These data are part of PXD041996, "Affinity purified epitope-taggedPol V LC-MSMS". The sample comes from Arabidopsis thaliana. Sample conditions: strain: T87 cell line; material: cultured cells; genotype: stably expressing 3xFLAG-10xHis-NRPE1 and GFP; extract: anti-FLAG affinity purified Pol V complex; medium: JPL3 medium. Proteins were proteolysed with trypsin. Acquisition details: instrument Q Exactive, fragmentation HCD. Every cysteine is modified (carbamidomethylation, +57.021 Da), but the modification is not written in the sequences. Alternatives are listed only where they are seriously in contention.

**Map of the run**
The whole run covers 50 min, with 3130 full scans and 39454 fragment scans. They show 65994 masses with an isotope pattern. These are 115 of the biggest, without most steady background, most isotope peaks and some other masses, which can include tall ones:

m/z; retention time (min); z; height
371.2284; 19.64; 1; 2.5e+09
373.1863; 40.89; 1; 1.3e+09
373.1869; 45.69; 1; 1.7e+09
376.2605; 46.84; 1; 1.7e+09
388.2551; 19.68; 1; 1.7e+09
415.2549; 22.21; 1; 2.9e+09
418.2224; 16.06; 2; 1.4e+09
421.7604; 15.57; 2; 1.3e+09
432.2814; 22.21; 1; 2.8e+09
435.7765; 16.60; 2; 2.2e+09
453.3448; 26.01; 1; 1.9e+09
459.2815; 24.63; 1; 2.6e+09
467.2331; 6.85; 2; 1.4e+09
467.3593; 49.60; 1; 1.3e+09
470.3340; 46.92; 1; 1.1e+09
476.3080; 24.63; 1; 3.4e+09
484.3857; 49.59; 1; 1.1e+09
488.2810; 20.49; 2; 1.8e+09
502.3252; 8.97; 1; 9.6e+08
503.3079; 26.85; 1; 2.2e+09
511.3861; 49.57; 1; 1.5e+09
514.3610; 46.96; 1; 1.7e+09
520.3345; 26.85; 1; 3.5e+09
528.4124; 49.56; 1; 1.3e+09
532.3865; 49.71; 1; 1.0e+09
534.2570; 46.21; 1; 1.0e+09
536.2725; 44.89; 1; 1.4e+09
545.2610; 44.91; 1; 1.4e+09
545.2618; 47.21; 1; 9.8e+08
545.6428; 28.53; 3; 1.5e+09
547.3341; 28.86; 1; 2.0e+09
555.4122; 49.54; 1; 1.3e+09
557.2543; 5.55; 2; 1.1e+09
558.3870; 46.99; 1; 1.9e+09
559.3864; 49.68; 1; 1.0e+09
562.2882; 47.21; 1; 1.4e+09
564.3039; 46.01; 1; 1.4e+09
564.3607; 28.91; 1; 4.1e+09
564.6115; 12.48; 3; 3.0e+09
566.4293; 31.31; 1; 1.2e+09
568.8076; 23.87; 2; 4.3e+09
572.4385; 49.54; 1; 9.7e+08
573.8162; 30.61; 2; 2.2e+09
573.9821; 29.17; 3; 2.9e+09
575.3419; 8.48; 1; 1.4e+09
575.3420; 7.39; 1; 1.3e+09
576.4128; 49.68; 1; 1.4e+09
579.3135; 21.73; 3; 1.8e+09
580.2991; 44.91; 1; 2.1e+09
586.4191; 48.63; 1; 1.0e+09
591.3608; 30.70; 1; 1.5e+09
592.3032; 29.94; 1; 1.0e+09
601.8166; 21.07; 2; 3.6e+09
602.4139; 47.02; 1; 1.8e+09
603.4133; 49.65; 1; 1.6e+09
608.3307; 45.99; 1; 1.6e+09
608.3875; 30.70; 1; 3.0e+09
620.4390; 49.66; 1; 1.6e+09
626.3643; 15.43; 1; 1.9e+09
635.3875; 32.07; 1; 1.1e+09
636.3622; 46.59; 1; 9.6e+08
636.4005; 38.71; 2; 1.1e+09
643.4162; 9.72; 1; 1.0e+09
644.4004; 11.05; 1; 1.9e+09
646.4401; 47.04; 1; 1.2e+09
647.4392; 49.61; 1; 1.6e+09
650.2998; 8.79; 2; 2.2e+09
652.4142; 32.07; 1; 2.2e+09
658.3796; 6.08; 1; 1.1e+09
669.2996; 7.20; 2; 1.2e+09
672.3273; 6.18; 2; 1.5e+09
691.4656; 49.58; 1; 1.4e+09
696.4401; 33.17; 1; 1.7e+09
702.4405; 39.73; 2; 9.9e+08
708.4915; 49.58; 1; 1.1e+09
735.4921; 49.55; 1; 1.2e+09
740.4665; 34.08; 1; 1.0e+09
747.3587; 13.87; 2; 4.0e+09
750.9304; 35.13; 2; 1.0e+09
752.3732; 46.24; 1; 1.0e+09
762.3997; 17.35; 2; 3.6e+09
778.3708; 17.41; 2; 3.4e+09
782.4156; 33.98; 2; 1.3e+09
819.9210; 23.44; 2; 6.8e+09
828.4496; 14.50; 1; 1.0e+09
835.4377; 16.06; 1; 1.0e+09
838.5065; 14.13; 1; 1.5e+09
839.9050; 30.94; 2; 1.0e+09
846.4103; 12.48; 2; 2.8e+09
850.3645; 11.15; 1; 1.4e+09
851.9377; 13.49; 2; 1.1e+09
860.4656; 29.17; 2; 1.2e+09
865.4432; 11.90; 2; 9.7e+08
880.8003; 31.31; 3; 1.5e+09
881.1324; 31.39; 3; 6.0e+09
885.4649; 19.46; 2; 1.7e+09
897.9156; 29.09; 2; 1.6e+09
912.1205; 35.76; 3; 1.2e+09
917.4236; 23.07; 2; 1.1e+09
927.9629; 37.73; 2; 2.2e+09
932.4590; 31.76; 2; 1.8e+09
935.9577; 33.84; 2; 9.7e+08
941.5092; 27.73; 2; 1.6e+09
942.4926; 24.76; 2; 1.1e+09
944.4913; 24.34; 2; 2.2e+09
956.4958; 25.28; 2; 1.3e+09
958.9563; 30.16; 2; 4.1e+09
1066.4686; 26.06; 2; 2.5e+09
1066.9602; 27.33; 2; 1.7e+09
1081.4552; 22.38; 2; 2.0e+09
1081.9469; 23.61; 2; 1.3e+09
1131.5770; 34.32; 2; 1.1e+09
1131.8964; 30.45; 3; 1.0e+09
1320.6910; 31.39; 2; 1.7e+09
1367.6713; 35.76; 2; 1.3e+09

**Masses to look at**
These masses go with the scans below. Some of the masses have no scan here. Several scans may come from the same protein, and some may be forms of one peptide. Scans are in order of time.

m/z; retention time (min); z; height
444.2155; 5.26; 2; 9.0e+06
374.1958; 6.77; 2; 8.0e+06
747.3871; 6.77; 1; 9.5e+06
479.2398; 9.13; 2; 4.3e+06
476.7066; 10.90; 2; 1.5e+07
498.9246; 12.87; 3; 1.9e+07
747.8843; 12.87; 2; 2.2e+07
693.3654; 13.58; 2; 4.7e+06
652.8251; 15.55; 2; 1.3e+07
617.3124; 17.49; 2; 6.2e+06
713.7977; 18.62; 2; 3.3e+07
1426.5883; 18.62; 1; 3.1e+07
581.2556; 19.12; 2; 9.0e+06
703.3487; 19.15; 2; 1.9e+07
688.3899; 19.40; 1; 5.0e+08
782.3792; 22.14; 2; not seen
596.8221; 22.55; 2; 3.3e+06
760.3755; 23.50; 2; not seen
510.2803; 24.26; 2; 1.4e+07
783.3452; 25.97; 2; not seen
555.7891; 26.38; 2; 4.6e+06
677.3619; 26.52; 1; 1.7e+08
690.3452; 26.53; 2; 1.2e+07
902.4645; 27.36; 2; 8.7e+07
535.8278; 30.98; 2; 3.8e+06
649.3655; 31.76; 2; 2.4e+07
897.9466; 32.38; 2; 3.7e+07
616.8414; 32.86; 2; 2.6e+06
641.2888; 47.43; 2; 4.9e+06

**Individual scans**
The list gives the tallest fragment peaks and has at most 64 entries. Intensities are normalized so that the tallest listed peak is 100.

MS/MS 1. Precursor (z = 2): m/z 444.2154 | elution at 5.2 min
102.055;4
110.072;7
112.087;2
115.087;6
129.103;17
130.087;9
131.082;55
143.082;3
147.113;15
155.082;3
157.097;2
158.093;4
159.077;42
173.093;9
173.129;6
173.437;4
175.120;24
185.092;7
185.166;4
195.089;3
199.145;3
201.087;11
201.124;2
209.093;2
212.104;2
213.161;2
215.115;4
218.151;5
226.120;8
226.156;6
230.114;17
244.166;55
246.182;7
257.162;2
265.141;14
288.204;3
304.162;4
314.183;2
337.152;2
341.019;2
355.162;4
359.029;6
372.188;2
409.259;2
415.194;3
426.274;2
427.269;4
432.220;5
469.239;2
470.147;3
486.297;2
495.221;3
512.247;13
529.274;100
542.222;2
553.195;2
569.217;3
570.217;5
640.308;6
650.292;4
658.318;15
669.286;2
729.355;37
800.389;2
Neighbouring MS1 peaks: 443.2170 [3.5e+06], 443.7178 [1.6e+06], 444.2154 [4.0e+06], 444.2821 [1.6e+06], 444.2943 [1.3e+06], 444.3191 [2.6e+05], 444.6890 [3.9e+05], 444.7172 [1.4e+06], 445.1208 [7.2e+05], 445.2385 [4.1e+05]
Candidate sequences:
* SAAEPQER: very strong, 99%
Fragment annotation: y1 (175.120) | y2 (304.162) | y3 (432.220) | y4 (529.274) | y4²⁺ (265.141) | y5 (658.318) | y6 (729.355) | y7 (800.389) | b2 (159.077) | b3 (230.114) | y1-NH3 (158.093) | y3-NH3 (415.194) | y4-NH3 (512.247) | y5-H2O (640.308) | b3-H2O (212.104) | a2 (131.082) | internal-AA-CO (115.087) | internal-AA (143.082) | internal-AE-CO (173.093) | internal-AE (201.087) | internal-PQ (226.120) | internal-EPQ-H2O (337.152) | internal-EPQ (355.162) | imm. E (102.055) | imm. R-NH3 (112.087)

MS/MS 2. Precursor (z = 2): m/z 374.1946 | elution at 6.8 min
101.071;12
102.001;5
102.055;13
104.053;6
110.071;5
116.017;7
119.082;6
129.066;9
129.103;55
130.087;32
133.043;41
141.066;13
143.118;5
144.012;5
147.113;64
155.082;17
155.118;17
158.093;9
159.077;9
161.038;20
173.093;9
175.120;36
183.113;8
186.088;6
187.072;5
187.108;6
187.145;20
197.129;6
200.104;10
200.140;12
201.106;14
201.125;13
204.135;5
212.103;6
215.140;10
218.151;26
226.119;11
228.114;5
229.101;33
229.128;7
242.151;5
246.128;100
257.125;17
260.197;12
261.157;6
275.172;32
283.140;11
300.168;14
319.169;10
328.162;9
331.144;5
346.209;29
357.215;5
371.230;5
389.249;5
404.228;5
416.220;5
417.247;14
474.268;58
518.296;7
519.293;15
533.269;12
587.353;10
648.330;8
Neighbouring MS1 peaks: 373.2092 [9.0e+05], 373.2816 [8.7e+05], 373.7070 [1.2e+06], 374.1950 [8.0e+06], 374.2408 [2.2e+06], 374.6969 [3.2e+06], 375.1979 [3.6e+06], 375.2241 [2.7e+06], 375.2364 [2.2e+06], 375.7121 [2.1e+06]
Candidate sequences:
* CLGAAGAK: very strong, 99%
Fragment annotation: y1 (147.113) | y2 (218.151) | y3 (275.172) | y4 (346.209) | y5 (417.247) | y6 (474.268) | y7 (587.353) | b3 (331.144) | y1-H2O (129.103) | y1-NH3 (130.087) | y2-H2O (200.140) | y2-NH3 (201.125) | a1 (133.043) | a2 (246.128) | internal-GA-CO (101.071) | internal-GA (129.066) | internal-GAA (200.104) | internal-LGA (242.151) | internal-GAAG (257.125)

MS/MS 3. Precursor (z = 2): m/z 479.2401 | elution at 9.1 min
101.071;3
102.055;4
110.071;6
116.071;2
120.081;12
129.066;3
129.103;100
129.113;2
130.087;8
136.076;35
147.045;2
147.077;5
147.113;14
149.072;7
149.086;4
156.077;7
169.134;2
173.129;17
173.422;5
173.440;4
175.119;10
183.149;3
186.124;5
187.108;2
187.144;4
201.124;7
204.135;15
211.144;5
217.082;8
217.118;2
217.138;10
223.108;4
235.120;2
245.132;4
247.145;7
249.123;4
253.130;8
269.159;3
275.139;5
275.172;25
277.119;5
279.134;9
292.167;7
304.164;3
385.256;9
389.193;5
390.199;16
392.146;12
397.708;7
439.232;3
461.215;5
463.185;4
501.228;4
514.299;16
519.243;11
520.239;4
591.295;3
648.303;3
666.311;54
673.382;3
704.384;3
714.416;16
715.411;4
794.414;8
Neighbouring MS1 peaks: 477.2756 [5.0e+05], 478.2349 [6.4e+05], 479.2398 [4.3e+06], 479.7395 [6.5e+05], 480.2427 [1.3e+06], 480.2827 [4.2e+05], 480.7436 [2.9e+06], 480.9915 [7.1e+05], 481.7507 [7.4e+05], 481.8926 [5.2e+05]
Candidate sequences:
* YKFEDAGK: very strong, 99%
Fragment annotation: y1 (147.113) | y2 (204.135) | y3 (275.172) | y4 (390.199) | y5 (519.243) | y6 (666.311) | y7 (794.414) | y7²⁺ (397.708) | b2 (292.167) | b3 (439.232) | y1-H2O (129.103) | y1-NH3 (130.087) | y2-H2O (186.124) | y2-NH3 (187.108) | y5-H2O (501.228) | y6-H2O (648.303) | y7-NH3²⁺ (389.193) | b2-NH3 (275.139) | internal-FED (392.146) | internal-FEDA (463.185) | internal-KFED (520.239) | imm. E (102.055) | imm. F (120.081) | imm. Y (136.076)

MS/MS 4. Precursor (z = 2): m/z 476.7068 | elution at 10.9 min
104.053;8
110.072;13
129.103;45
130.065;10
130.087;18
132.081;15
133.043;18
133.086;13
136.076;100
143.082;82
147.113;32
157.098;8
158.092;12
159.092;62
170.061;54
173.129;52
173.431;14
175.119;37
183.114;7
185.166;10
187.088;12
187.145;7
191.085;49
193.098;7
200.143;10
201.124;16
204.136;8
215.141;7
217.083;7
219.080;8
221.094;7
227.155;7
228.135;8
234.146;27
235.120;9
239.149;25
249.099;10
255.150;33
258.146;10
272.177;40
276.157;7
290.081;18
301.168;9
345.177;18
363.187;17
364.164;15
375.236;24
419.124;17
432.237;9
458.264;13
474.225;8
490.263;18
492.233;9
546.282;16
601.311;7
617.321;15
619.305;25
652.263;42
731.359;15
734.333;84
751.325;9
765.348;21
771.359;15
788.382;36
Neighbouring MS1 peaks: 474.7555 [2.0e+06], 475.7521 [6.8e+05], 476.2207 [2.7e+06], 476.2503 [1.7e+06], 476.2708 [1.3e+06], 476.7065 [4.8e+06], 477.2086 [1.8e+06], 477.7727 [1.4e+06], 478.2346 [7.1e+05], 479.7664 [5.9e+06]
Candidate sequences:
* SMDEDSLR: very strong, 99%
Fragment annotation: y1 (175.119) | y3 (375.236) | y4 (490.263) | y5 (619.305) | y6 (734.333) | b2 (219.080) | y1-NH3 (158.092) | a2 (191.085) | imm. M (104.053)

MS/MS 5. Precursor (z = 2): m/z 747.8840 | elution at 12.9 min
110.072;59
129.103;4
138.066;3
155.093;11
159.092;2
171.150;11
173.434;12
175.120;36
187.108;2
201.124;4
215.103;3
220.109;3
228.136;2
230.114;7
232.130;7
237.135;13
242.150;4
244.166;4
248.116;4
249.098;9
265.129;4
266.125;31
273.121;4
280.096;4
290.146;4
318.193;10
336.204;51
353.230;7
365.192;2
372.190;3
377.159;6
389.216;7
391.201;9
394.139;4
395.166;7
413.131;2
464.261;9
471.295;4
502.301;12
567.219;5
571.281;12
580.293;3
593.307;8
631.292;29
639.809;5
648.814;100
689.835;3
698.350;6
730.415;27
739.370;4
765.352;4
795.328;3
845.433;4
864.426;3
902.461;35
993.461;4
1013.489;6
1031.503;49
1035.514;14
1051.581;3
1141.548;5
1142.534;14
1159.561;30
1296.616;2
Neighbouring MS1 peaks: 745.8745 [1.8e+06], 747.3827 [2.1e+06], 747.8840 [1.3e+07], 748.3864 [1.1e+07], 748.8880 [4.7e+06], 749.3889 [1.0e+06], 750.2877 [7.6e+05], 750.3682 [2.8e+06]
Candidate sequences:
* VVHQEGDVEIVDR: very strong, 99%
Fragment annotation: y1 (175.120) | y2 (290.146) | y3 (389.216) | y4 (502.301) | y6 (730.415) | y7 (845.433) | y8 (902.461) | y9 (1031.503) | y10 (1159.561) | y10²⁺ (580.293) | y11 (1296.616) | y11²⁺ (648.814) | y12²⁺ (698.350) | b3 (336.204) | b4 (464.261) | b5 (593.307) | b7 (765.352) | b8 (864.426) | b9 (993.461) | y2-NH3 (273.121) | y3-NH3 (372.190) | y9-H2O (1013.489) | y10-H2O (1141.548) | y10-NH3 (1142.534) | y10-H2O²⁺ (571.281) | y11-H2O²⁺ (639.809) | y12-NH3²⁺ (689.835) | b3-H2O (318.193) | a2 (171.150) | prec-NH3²⁺ (739.370) | internal-DV-CO (187.108) | internal-DV (215.103) | internal-VH (237.135) | internal-HQ (266.125) | internal-VHQ (365.192) | internal-HQE-H2O (377.159) | internal-HQE (395.166) | imm. H (110.072)

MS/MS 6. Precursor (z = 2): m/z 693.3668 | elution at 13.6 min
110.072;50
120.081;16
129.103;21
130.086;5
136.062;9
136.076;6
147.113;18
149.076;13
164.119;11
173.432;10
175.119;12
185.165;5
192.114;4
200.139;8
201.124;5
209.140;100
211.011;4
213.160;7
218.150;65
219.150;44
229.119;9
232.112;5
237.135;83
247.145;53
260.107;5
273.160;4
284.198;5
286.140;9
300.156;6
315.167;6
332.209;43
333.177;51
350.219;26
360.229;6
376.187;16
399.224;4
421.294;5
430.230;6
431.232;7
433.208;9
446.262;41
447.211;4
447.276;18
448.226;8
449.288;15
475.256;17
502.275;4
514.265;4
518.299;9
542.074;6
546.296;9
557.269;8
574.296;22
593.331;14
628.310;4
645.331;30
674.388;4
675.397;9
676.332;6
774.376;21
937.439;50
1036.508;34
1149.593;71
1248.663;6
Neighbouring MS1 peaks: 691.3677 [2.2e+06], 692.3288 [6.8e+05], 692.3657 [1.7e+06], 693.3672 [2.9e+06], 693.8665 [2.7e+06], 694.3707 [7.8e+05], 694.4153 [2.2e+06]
Candidate sequences:
* HVLVYEAPSASGR: very strong, 99%
Fragment annotation: y1 (175.119) | y6 (574.296) | y7 (645.331) | y8 (774.376) | y9 (937.439) | y10 (1036.508) | y11 (1149.593) | y12 (1248.663) | b2 (237.135) | b3 (350.219) | b4 (449.288) | y6-NH3 (557.269) | y7-NH3 (628.310) | b3-H2O (332.209) | a2 (209.140) | a4 (421.294) | internal-VL-CO (185.165) | internal-VL (213.160) | imm. H (110.072) | imm. Y (136.076)

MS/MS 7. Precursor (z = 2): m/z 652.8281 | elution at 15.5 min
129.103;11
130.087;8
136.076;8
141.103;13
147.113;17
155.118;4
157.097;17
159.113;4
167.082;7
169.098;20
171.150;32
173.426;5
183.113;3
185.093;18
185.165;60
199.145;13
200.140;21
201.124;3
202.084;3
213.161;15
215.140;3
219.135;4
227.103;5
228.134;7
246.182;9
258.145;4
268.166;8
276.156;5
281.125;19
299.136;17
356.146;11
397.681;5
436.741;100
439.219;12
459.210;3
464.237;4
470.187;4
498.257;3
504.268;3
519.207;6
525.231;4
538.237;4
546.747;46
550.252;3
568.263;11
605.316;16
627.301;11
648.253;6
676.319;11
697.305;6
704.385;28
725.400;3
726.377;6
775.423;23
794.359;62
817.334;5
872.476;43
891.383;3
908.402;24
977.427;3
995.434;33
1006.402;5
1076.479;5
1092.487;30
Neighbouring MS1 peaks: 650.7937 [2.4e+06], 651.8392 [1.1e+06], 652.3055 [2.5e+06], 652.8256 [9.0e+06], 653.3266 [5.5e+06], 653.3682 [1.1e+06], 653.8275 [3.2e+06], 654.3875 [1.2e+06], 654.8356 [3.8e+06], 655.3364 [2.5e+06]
Candidate sequences:
* LVPSNPEEYEK: strong, 90%
Fragment annotation: y1 (147.113) | y2 (276.156) | y3 (439.219) | y4 (568.263) | y5 (697.305) | y6 (794.359) | y6²⁺ (397.681) | y7 (908.402) | y8 (995.434) | y9 (1092.487) | y9²⁺ (546.747) | b2 (213.161) | y1-H2O (129.103) | y1-NH3 (130.087) | y2-H2O (258.145) | y4-H2O (550.252) | y7-NH3 (891.383) | y8-H2O (977.427) | y9-NH3²⁺ (538.237) | a2 (185.165) | internal-PSN-H2O (281.125) | internal-PSN (299.136) | internal-PEE (356.146) | internal-NPEE (470.187) | internal-PEEY (519.207) | internal-PSNPE (525.231) | internal-PEEYE (648.253) | imm. Y (136.076)

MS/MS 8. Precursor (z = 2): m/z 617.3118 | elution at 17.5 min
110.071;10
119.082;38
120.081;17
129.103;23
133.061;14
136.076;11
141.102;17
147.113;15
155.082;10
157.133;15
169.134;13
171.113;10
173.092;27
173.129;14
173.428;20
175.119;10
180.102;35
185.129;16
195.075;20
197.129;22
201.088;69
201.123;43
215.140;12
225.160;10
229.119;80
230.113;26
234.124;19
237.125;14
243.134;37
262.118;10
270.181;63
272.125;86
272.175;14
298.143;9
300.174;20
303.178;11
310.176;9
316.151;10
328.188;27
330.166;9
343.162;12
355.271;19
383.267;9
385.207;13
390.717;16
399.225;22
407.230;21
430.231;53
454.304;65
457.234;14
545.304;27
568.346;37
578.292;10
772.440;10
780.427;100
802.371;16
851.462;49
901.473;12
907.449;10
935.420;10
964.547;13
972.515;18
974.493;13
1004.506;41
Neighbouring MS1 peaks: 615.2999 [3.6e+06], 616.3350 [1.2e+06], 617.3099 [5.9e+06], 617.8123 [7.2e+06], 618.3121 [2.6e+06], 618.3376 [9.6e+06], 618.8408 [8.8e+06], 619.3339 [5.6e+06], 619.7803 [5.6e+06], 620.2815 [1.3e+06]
Candidate sequences:
* TQPSELTGSWK: moderate, 65%
Fragment annotation: y1 (147.113) | y5 (578.292) | y8 (907.449) | y9 (1004.506) | b2 (230.113) | y1-H2O (129.103)

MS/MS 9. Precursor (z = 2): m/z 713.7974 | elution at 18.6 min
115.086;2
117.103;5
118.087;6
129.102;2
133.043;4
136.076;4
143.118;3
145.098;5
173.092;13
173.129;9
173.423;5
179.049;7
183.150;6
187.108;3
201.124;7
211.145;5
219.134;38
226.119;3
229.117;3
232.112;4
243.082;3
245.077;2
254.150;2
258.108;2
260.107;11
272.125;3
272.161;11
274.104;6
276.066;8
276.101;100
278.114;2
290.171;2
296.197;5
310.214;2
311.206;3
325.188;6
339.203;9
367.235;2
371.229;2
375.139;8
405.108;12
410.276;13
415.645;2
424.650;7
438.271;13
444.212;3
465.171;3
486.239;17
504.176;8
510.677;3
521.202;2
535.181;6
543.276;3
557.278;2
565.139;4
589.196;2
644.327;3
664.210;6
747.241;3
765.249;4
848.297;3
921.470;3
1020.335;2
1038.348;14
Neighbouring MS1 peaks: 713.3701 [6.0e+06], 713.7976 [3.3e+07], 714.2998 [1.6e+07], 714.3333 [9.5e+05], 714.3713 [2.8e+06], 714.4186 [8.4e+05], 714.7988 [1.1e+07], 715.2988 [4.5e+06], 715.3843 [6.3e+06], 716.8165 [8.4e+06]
Candidate sequences:
* VCDECTTGDVATV: very strong, 99%
Fragment annotation: y1 (118.087) | y2 (219.134) | y3 (290.171) | b2 (260.107) | b3 (375.139) | b4 (504.176) | b5 (664.210) | b6 (765.249) | b9 (1038.348) | y2-H2O (201.124) | y3-H2O (272.161) | y4-H2O (371.229) | y6-H2O (543.276) | y7-H2O (644.327) | b6-H2O (747.241) | b7-H2O (848.297) | b9-H2O (1020.335) | a2 (232.112) | internal-GDV (272.125) | internal-TGD (274.104) | internal-CDE (405.108) | internal-CDEC (565.139) | imm. C(cam) (133.043)

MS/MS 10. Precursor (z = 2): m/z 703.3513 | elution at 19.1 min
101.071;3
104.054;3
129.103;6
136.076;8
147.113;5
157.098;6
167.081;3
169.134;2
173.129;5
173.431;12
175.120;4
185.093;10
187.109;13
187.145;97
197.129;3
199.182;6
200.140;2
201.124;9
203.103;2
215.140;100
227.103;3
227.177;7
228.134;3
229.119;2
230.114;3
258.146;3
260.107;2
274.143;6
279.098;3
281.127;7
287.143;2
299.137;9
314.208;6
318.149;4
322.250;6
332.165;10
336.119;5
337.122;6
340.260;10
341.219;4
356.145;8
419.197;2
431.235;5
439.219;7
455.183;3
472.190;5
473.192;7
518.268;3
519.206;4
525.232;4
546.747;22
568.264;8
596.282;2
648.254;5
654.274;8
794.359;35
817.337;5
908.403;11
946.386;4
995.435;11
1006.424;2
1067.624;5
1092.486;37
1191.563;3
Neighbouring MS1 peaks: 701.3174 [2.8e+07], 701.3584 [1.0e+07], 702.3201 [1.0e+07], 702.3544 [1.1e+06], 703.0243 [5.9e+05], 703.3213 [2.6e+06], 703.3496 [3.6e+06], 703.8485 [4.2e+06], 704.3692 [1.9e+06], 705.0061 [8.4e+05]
Against scan 7, this peptide measures about 101.05 Da heavier. Shared peaks include scan 7's y1, y3, y4, y6, y7, y8, y9 and y9²⁺. Shifted by that mass: that scan's b2 to 314.208 (b3 here).
Candidate sequences:
* TLVPSNPEEYEK: very strong, 99%
Fragment annotation: y1 (147.113) | y3 (439.219) | y4 (568.264) | y6 (794.359) | y7 (908.403) | y8 (995.435) | y9 (1092.486) | y9²⁺ (546.747) | y10 (1191.563) | y10²⁺ (596.282) | b2 (215.140) | b3 (314.208) | y1-H2O (129.103) | y2-H2O (258.146) | b2-H2O (197.129) | a2 (187.145) | internal-PS-CO (157.098) | internal-PS-H2O (167.081) | internal-PS (185.093) | internal-PE (227.103) | internal-PSN-H2O (281.127) | internal-PSN (299.137) | internal-PEE (356.145) | internal-PEEY (519.206) | internal-PSNPE (525.232) | internal-PEEYE (648.254) | internal-PSNPEE (654.274) | imm. Y (136.076)

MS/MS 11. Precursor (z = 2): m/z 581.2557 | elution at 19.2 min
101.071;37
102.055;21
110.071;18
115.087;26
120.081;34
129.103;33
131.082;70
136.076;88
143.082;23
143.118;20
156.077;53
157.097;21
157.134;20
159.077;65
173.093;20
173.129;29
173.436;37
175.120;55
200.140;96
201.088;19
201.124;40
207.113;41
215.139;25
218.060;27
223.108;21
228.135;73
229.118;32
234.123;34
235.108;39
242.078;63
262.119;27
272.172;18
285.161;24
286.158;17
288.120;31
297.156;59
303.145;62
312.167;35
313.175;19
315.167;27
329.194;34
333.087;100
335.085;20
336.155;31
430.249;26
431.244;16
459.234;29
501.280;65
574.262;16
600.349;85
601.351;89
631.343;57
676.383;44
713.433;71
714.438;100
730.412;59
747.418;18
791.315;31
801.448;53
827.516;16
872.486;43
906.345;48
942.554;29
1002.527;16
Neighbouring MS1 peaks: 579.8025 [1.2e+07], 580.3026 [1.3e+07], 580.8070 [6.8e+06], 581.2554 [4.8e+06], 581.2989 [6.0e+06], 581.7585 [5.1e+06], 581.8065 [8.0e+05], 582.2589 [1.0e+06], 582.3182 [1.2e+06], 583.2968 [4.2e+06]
Candidate sequences:
* AAIDGCDGVFH: strong, 90%
Fragment annotation: y1 (156.077) | y2 (303.145) | y4 (459.234) | y5 (574.262) | y7 (791.315) | y8 (906.345) | b2 (143.082) | a2 (115.087) | imm. H (110.071) | imm. F (120.081)

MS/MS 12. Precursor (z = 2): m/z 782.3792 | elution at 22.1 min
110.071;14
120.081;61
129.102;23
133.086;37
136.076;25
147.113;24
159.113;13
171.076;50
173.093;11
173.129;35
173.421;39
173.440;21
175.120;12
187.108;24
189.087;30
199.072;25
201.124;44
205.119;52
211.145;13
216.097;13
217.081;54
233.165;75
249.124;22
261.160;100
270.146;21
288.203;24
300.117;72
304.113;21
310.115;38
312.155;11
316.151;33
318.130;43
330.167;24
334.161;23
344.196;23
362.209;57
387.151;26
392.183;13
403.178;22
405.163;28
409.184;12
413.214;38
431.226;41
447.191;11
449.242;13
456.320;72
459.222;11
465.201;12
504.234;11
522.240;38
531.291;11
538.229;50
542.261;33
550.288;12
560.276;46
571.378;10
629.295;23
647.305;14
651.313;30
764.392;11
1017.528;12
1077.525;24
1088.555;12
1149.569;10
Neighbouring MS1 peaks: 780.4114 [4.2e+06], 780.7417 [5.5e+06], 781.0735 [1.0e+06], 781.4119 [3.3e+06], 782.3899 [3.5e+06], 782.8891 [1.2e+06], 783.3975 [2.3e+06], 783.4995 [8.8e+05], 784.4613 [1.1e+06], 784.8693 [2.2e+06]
Candidate sequences:
* TSSEAASSAIQALDGR: weak, 60%
Fragment annotation: y1 (175.120) | y5 (531.291) | y10 (1017.528) | y11 (1088.555) | b2 (189.087) | b4 (405.163) | b2-H2O (171.076) | b4-H2O (387.151)

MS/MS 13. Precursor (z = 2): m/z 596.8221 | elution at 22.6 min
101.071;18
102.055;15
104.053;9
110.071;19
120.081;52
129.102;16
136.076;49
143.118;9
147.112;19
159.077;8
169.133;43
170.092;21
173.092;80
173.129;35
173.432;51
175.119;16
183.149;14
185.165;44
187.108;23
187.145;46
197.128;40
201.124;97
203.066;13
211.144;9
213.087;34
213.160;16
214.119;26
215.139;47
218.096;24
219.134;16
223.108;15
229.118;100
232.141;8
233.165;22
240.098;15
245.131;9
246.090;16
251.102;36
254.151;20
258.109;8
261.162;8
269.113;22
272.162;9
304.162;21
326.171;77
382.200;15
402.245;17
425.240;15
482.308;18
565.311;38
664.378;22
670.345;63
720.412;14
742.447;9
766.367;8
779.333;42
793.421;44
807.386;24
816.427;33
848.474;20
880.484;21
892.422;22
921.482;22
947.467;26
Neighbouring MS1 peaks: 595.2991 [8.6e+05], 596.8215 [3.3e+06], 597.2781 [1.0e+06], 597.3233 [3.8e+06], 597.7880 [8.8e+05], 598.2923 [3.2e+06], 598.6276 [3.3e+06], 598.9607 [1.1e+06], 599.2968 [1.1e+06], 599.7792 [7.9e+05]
Candidate sequences:
* TGLQEVYGIGR: strong, 90%
Fragment annotation: y1 (175.119) | y2 (232.141) | y4 (402.245) | y5 (565.311) | y6 (664.378) | y7 (793.421) | y8 (921.482) | b2 (159.077) | b3 (272.162) | b3-H2O (254.151) | imm. Q (101.071) | imm. E (102.055) | imm. Y (136.076)

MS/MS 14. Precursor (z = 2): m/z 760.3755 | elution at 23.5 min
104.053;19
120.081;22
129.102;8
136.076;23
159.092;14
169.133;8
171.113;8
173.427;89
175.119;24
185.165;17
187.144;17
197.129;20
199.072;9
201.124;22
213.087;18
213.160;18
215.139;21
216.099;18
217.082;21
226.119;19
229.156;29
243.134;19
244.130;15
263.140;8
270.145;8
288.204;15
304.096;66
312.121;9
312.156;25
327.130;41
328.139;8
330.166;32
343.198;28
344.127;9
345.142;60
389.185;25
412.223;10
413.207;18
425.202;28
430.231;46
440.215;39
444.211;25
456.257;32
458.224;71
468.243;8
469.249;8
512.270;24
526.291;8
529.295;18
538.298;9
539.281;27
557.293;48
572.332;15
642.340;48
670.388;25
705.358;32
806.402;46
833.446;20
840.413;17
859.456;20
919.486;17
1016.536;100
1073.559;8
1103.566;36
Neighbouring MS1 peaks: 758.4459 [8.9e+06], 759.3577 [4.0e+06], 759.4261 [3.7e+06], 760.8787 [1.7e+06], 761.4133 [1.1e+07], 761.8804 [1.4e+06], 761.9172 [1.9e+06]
Candidate sequences:
* MGDISPLTGSSGEIR: very strong, 99%
Fragment annotation: y1 (175.119) | y2 (288.204) | y7 (705.358) | y8 (806.402) | y9 (919.486) | y10 (1016.536) | y11 (1103.566) | b3 (304.096) | y4-H2O (456.257) | imm. M (104.053)

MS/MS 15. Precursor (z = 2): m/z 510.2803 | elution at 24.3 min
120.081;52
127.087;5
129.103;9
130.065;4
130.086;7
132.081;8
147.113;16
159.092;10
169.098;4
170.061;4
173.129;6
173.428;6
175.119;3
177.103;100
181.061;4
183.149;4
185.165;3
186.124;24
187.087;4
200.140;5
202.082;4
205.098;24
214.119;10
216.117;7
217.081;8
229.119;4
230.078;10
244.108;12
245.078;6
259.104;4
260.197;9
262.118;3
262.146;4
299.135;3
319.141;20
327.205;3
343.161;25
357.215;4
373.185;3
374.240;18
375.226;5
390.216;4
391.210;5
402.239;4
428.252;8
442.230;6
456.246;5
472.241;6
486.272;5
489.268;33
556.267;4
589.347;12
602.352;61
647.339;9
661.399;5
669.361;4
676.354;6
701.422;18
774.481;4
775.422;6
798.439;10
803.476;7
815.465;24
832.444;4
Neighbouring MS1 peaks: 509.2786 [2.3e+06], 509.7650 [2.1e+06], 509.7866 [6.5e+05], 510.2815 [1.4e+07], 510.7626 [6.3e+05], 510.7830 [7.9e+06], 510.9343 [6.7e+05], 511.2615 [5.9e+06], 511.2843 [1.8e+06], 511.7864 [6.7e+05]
Candidate sequences:
* GFNVIDNIK: very strong, 99%
Fragment annotation: y1 (147.113) | y2 (260.197) | y3 (374.240) | y4 (489.268) | y5 (602.352) | y6 (701.422) | y7 (815.465) | b2 (205.098) | b3 (319.141) | y1-H2O (129.103) | y1-NH3 (130.086) | y3-NH3 (357.215) | y4-NH3 (472.241) | y7-NH3 (798.439) | b2-H2O (187.087) | a2 (177.103) | internal-NV-CO (186.124) | internal-DN-CO (202.082) | internal-NV (214.119) | internal-ID (229.119) | internal-DN (230.078) | internal-FN (262.118) | internal-NVI (327.205) | internal-IDN (343.161) | internal-NVID (442.230) | internal-IDNI (456.246) | imm. F (120.081)

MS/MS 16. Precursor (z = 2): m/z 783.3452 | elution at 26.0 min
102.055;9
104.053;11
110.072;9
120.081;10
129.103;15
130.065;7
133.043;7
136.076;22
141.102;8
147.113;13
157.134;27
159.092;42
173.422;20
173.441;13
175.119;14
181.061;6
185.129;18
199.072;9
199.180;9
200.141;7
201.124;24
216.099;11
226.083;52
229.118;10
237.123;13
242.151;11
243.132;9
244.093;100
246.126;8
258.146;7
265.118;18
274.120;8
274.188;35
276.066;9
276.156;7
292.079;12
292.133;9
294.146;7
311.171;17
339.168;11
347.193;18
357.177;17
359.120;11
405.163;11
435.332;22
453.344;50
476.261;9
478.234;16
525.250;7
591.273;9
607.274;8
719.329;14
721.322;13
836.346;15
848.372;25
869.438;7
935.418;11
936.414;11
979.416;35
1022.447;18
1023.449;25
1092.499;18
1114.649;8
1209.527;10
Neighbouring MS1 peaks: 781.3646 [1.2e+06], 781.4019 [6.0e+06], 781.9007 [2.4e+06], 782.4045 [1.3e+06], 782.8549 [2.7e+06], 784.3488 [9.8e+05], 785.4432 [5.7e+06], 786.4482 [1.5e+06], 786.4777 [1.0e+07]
Candidate sequences: no confident match

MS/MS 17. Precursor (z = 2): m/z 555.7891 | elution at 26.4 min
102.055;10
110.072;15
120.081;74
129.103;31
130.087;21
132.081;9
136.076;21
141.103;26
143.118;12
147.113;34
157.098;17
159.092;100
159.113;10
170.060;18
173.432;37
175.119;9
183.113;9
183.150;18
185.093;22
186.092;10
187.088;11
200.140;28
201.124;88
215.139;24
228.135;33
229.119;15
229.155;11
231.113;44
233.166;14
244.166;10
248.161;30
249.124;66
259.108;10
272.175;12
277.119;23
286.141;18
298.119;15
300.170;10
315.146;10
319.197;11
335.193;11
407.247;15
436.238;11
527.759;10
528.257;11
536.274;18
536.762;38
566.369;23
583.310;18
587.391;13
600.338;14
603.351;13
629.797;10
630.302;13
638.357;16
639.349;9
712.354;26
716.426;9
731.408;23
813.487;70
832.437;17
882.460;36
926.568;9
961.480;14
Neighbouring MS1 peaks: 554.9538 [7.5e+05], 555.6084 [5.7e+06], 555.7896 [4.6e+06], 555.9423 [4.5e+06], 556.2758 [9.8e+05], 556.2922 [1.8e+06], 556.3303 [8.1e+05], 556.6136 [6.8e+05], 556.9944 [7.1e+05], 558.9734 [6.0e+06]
Candidate sequences:
* DLGLEFTSTK: very strong, 99%
Fragment annotation: y1 (147.113) | y2 (248.161) | y3 (335.193) | y4 (436.238) | y5 (583.310) | y6 (712.354) | y8 (882.460) | b2 (229.119) | b3 (286.141) | y1-H2O (129.103) | y1-NH3 (130.087) | a2 (201.124) | imm. E (102.055) | imm. F (120.081)

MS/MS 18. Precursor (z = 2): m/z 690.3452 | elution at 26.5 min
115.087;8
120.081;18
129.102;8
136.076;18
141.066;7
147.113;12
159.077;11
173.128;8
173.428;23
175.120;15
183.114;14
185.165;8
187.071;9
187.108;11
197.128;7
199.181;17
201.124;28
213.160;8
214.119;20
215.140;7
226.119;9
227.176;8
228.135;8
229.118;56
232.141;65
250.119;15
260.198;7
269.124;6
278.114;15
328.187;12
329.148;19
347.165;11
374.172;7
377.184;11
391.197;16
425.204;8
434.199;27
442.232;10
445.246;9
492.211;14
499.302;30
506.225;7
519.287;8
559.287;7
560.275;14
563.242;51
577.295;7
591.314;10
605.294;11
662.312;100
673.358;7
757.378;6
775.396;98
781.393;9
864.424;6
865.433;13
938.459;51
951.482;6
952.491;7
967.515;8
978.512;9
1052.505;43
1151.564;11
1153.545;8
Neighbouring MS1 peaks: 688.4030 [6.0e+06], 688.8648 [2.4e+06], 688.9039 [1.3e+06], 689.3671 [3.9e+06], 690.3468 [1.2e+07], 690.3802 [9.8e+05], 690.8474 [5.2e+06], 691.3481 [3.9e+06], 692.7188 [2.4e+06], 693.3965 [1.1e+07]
Candidate sequences:
* IDVNYLVESDGR: very strong, 99%
Fragment annotation: y1 (175.120) | y2 (232.141) | y3 (347.165) | y4 (434.199) | y5 (563.242) | y6 (662.312) | y7 (775.396) | y8 (938.459) | y9 (1052.505) | y10 (1151.564) | b2 (229.118) | b3 (328.187) | b4 (442.232) | b5 (605.294) | y7-H2O (757.378) | b4-NH3 (425.204) | a2 (201.124) | a5 (577.295) | internal-LV-CO (185.165) | internal-LV (213.160) | internal-VN (214.119) | internal-NY-CO (250.119) | internal-NY (278.114) | internal-DVN (329.148) | internal-VNY (377.184) | internal-NYL (391.197) | internal-DVNY (492.211) | imm. Y (136.076)

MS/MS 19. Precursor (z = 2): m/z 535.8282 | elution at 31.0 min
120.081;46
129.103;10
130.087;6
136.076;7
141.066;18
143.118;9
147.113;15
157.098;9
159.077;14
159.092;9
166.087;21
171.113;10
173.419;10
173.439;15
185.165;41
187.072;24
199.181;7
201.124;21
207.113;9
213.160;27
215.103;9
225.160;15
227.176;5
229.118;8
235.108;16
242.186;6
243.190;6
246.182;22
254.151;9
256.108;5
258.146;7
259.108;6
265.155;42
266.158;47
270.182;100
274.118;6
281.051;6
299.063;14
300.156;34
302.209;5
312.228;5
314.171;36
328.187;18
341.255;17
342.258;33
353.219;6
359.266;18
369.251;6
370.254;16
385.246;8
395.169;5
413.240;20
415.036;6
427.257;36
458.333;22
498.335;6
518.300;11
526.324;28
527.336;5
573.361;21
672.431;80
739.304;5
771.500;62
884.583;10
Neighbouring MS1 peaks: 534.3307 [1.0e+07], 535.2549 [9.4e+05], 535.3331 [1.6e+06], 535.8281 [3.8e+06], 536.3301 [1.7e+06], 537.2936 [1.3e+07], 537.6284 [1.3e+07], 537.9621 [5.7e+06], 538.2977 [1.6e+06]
Candidate sequences:
* ADIVVDVLVK: very strong, 99%
Fragment annotation: y1 (147.113) | y2 (246.182) | y3 (359.266) | y4 (458.333) | y5 (573.361) | y6 (672.431) | y7 (771.500) | y8 (884.583) | b2 (187.072) | b3 (300.156) | y1-H2O (129.103) | y1-NH3 (130.087) | y3-H2O (341.255) | a2 (159.077) | internal-IVV (312.228) | internal-VVD (314.171) | internal-DIV (328.187) | internal-VVDV (413.240) | internal-DIVV (427.257)

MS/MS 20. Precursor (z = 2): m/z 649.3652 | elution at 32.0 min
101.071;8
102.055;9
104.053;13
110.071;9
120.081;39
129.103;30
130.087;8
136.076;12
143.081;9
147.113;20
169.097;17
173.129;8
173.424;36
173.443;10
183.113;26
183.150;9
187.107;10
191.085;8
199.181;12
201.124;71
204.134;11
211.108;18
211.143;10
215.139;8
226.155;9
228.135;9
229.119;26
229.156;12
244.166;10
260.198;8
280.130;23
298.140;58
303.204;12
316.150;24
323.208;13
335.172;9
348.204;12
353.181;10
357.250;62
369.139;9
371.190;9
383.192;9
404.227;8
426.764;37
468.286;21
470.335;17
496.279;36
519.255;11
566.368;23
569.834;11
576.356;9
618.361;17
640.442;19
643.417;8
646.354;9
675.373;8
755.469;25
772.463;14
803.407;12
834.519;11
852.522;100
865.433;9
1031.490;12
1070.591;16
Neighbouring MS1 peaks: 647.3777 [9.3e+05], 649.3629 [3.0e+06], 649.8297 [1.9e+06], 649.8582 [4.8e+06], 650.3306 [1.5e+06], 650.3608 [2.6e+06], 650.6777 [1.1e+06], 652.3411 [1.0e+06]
Candidate sequences:
* EVSMPNGLLPLK: very strong, 99%
Fragment annotation: y1 (147.113) | y2 (260.198) | y3 (357.250) | y4 (470.335) | y6 (640.442) | b2 (229.119) | b3 (316.150) | y1-H2O (129.103) | y1-NH3 (130.087) | y8-NH3 (834.519) | b2-H2O (211.108) | b3-H2O (298.140) | a1 (102.055) | a2 (201.124) | imm. M (104.053)

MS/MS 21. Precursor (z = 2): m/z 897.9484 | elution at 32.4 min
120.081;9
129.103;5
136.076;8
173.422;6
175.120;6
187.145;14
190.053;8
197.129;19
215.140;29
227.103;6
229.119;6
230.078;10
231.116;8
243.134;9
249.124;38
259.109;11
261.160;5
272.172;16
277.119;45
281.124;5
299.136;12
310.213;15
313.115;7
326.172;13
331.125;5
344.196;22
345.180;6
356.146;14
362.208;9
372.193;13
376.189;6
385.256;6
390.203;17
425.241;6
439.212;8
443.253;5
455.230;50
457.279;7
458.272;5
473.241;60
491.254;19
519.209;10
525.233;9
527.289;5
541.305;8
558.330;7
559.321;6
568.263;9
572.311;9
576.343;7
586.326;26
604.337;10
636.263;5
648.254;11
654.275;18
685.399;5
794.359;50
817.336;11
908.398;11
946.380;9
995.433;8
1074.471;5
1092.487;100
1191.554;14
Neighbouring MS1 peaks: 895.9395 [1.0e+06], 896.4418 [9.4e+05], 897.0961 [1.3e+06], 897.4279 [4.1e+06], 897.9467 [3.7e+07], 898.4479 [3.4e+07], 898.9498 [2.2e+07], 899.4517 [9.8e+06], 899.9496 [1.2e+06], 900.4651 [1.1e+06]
Compared with scan 10, this peptide measures about 389.19 Da heavier. The peaks in common include that scan's y4, y6, y7, y8, y9 and y10. Moved by the same mass: that scan's b2 to 604.337 (b5 here).
Candidate sequences:
* EFLTLVPSNPEEYEK: very strong, 99%
Fragment annotation: y4 (568.263) | y6 (794.359) | y7 (908.398) | y8 (995.433) | y9 (1092.487) | y10 (1191.554) | b2 (277.119) | b3 (390.203) | b4 (491.254) | b5 (604.337) | y1-H2O (129.103) | y9-H2O (1074.471) | b2-H2O (259.109) | b3-H2O (372.193) | b4-H2O (473.241) | b5-H2O (586.326) | b6-H2O (685.399) | a2 (249.124) | a3 (362.208) | a5 (576.343) | internal-LT-CO (187.145) | internal-VP (197.129) | internal-LT (215.140) | internal-PE (227.103) | internal-FL (261.160) | internal-PSN-H2O (281.124) | internal-PSN (299.136) | internal-LVP (310.213) | internal-PEE (356.146) | internal-PEEY (519.209) | internal-PSNPE (525.233) | internal-PEEYE (648.254) | internal-PSNPEE (654.275) | imm. F (120.081) | imm. Y (136.076)

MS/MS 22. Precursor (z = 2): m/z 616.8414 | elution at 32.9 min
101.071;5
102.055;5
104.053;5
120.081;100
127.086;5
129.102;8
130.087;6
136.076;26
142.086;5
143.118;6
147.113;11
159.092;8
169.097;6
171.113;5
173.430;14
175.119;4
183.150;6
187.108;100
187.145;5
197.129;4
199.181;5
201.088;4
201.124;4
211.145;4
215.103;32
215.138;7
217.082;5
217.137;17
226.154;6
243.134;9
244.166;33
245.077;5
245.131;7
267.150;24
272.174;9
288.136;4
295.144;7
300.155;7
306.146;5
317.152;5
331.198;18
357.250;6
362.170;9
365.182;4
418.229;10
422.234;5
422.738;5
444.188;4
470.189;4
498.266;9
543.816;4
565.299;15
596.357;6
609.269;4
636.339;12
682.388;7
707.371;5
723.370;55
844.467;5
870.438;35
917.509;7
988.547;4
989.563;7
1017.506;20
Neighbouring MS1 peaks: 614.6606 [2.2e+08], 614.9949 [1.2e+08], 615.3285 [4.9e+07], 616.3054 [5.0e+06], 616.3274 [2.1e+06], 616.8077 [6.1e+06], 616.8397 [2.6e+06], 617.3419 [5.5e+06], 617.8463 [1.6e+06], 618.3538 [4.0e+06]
Candidate sequences:
* MIAPIFNDLAK: strong, 90%
Fragment annotation: y1 (147.113) | y6 (707.371) | y8 (917.509) | y9 (988.547) | b2 (245.131) | y1-H2O (129.102) | y1-NH3 (130.087) | y2-NH3 (201.124) | a2 (217.137) | internal-DLA (300.155) | imm. M (104.053) | imm. F (120.081)

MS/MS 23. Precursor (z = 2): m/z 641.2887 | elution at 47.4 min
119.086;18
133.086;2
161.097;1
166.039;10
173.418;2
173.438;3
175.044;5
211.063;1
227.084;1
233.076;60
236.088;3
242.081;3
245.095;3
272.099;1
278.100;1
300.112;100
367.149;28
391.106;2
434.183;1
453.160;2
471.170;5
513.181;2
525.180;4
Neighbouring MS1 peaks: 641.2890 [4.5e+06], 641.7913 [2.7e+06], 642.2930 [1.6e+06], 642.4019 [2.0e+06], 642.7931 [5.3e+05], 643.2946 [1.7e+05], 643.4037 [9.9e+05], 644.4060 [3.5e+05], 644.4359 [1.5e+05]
Candidate sequences: none found

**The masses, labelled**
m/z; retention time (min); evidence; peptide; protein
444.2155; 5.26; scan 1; SAAEPQER; SSU1
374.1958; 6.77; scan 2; CLGAAGAK; SSU1 (or a close relative)
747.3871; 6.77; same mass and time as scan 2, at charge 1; CLGAAGAK; SSU1 (or a close relative)
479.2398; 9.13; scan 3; YKFEDAGK; HER2
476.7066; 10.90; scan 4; SMDEDSLR; RBG3
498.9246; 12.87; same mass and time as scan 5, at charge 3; VVHQEGDVEIVDR; Water stress and hypersensitive response domain-containing protein (A0A178VUS5)
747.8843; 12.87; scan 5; VVHQEGDVEIVDR; Water stress and hypersensitive response domain-containing protein (A0A178VUS5)
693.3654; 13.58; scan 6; HVLVYEAPSASGR; CCR1 (or a close relative)
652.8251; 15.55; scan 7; LVPSNPEEYEK; SSU1
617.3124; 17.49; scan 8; TQPSELTGSWK (uncertain); Uncharacterized protein At2g44760 (O80515), if the peptide is right
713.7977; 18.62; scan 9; VCDECTTGDVATV; SSU1
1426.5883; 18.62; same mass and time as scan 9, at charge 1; VCDECTTGDVATV; SSU1
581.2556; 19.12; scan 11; AAIDGCDGVFH; CCR1
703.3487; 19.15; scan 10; TLVPSNPEEYEK; SSU1
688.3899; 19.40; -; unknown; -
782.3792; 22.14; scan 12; TSSEAASSAIQALDGR (uncertain); RBG3, if the peptide is right
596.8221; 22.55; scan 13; TGLQEVYGIGR; RPS13
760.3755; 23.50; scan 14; MGDISPLTGSSGEIR; PER52
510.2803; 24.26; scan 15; GFNVIDNIK; PER52
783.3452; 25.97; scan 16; unknown; -
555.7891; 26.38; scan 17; DLGLEFTSTK; CCR1
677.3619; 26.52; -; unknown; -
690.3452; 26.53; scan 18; IDVNYLVESDGR; Water stress and hypersensitive response domain-containing protein (A0A178VUS5)
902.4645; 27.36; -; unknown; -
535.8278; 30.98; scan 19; ADIVVDVLVK; Water stress and hypersensitive response domain-containing protein (A0A178VUS5)
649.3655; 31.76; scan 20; EVSMPNGLLPLK; hypothetical protein (A0A178WAJ6)
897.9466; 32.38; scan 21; EFLTLVPSNPEEYEK; SSU1
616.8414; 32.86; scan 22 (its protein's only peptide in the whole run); MIAPIFNDLAK; TRX4 (rests on one peptide)
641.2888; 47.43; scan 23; unknown; -

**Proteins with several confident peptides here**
- Scans 1, 2, 7, 9, 10 and 21: 6 peptides of 3-isopropylmalate dehydratase small subunit 1 (SSU1, Q9ZW85). These scans cover residues 60-67, 90-104, 152-159 and 189-201 of its 251 residues. 1 of the peptides could also come from a close relative.
- Scans 5, 18 and 19: 3 peptides of Water stress and hypersensitive response domain-containing protein (AXX17_At2g41600, A0A178VUS5). These scans cover residues 14-26, 83-92 and 102-113 of its 325 residues.
- Scans 6, 11 and 17: 3 peptides of Cinnamoyl-CoA reductase 1 (CCR1, Q9S9N9). These scans cover residues 77-87, 235-247 and 297-306 of its 344 residues. 1 of the peptides could also come from a close relative.
- Scans 14 and 15: 2 peptides of Peroxidase 52 (PER52, Q9FLC0). These scans cover residues 104-112 and 303-317 of its 324 residues.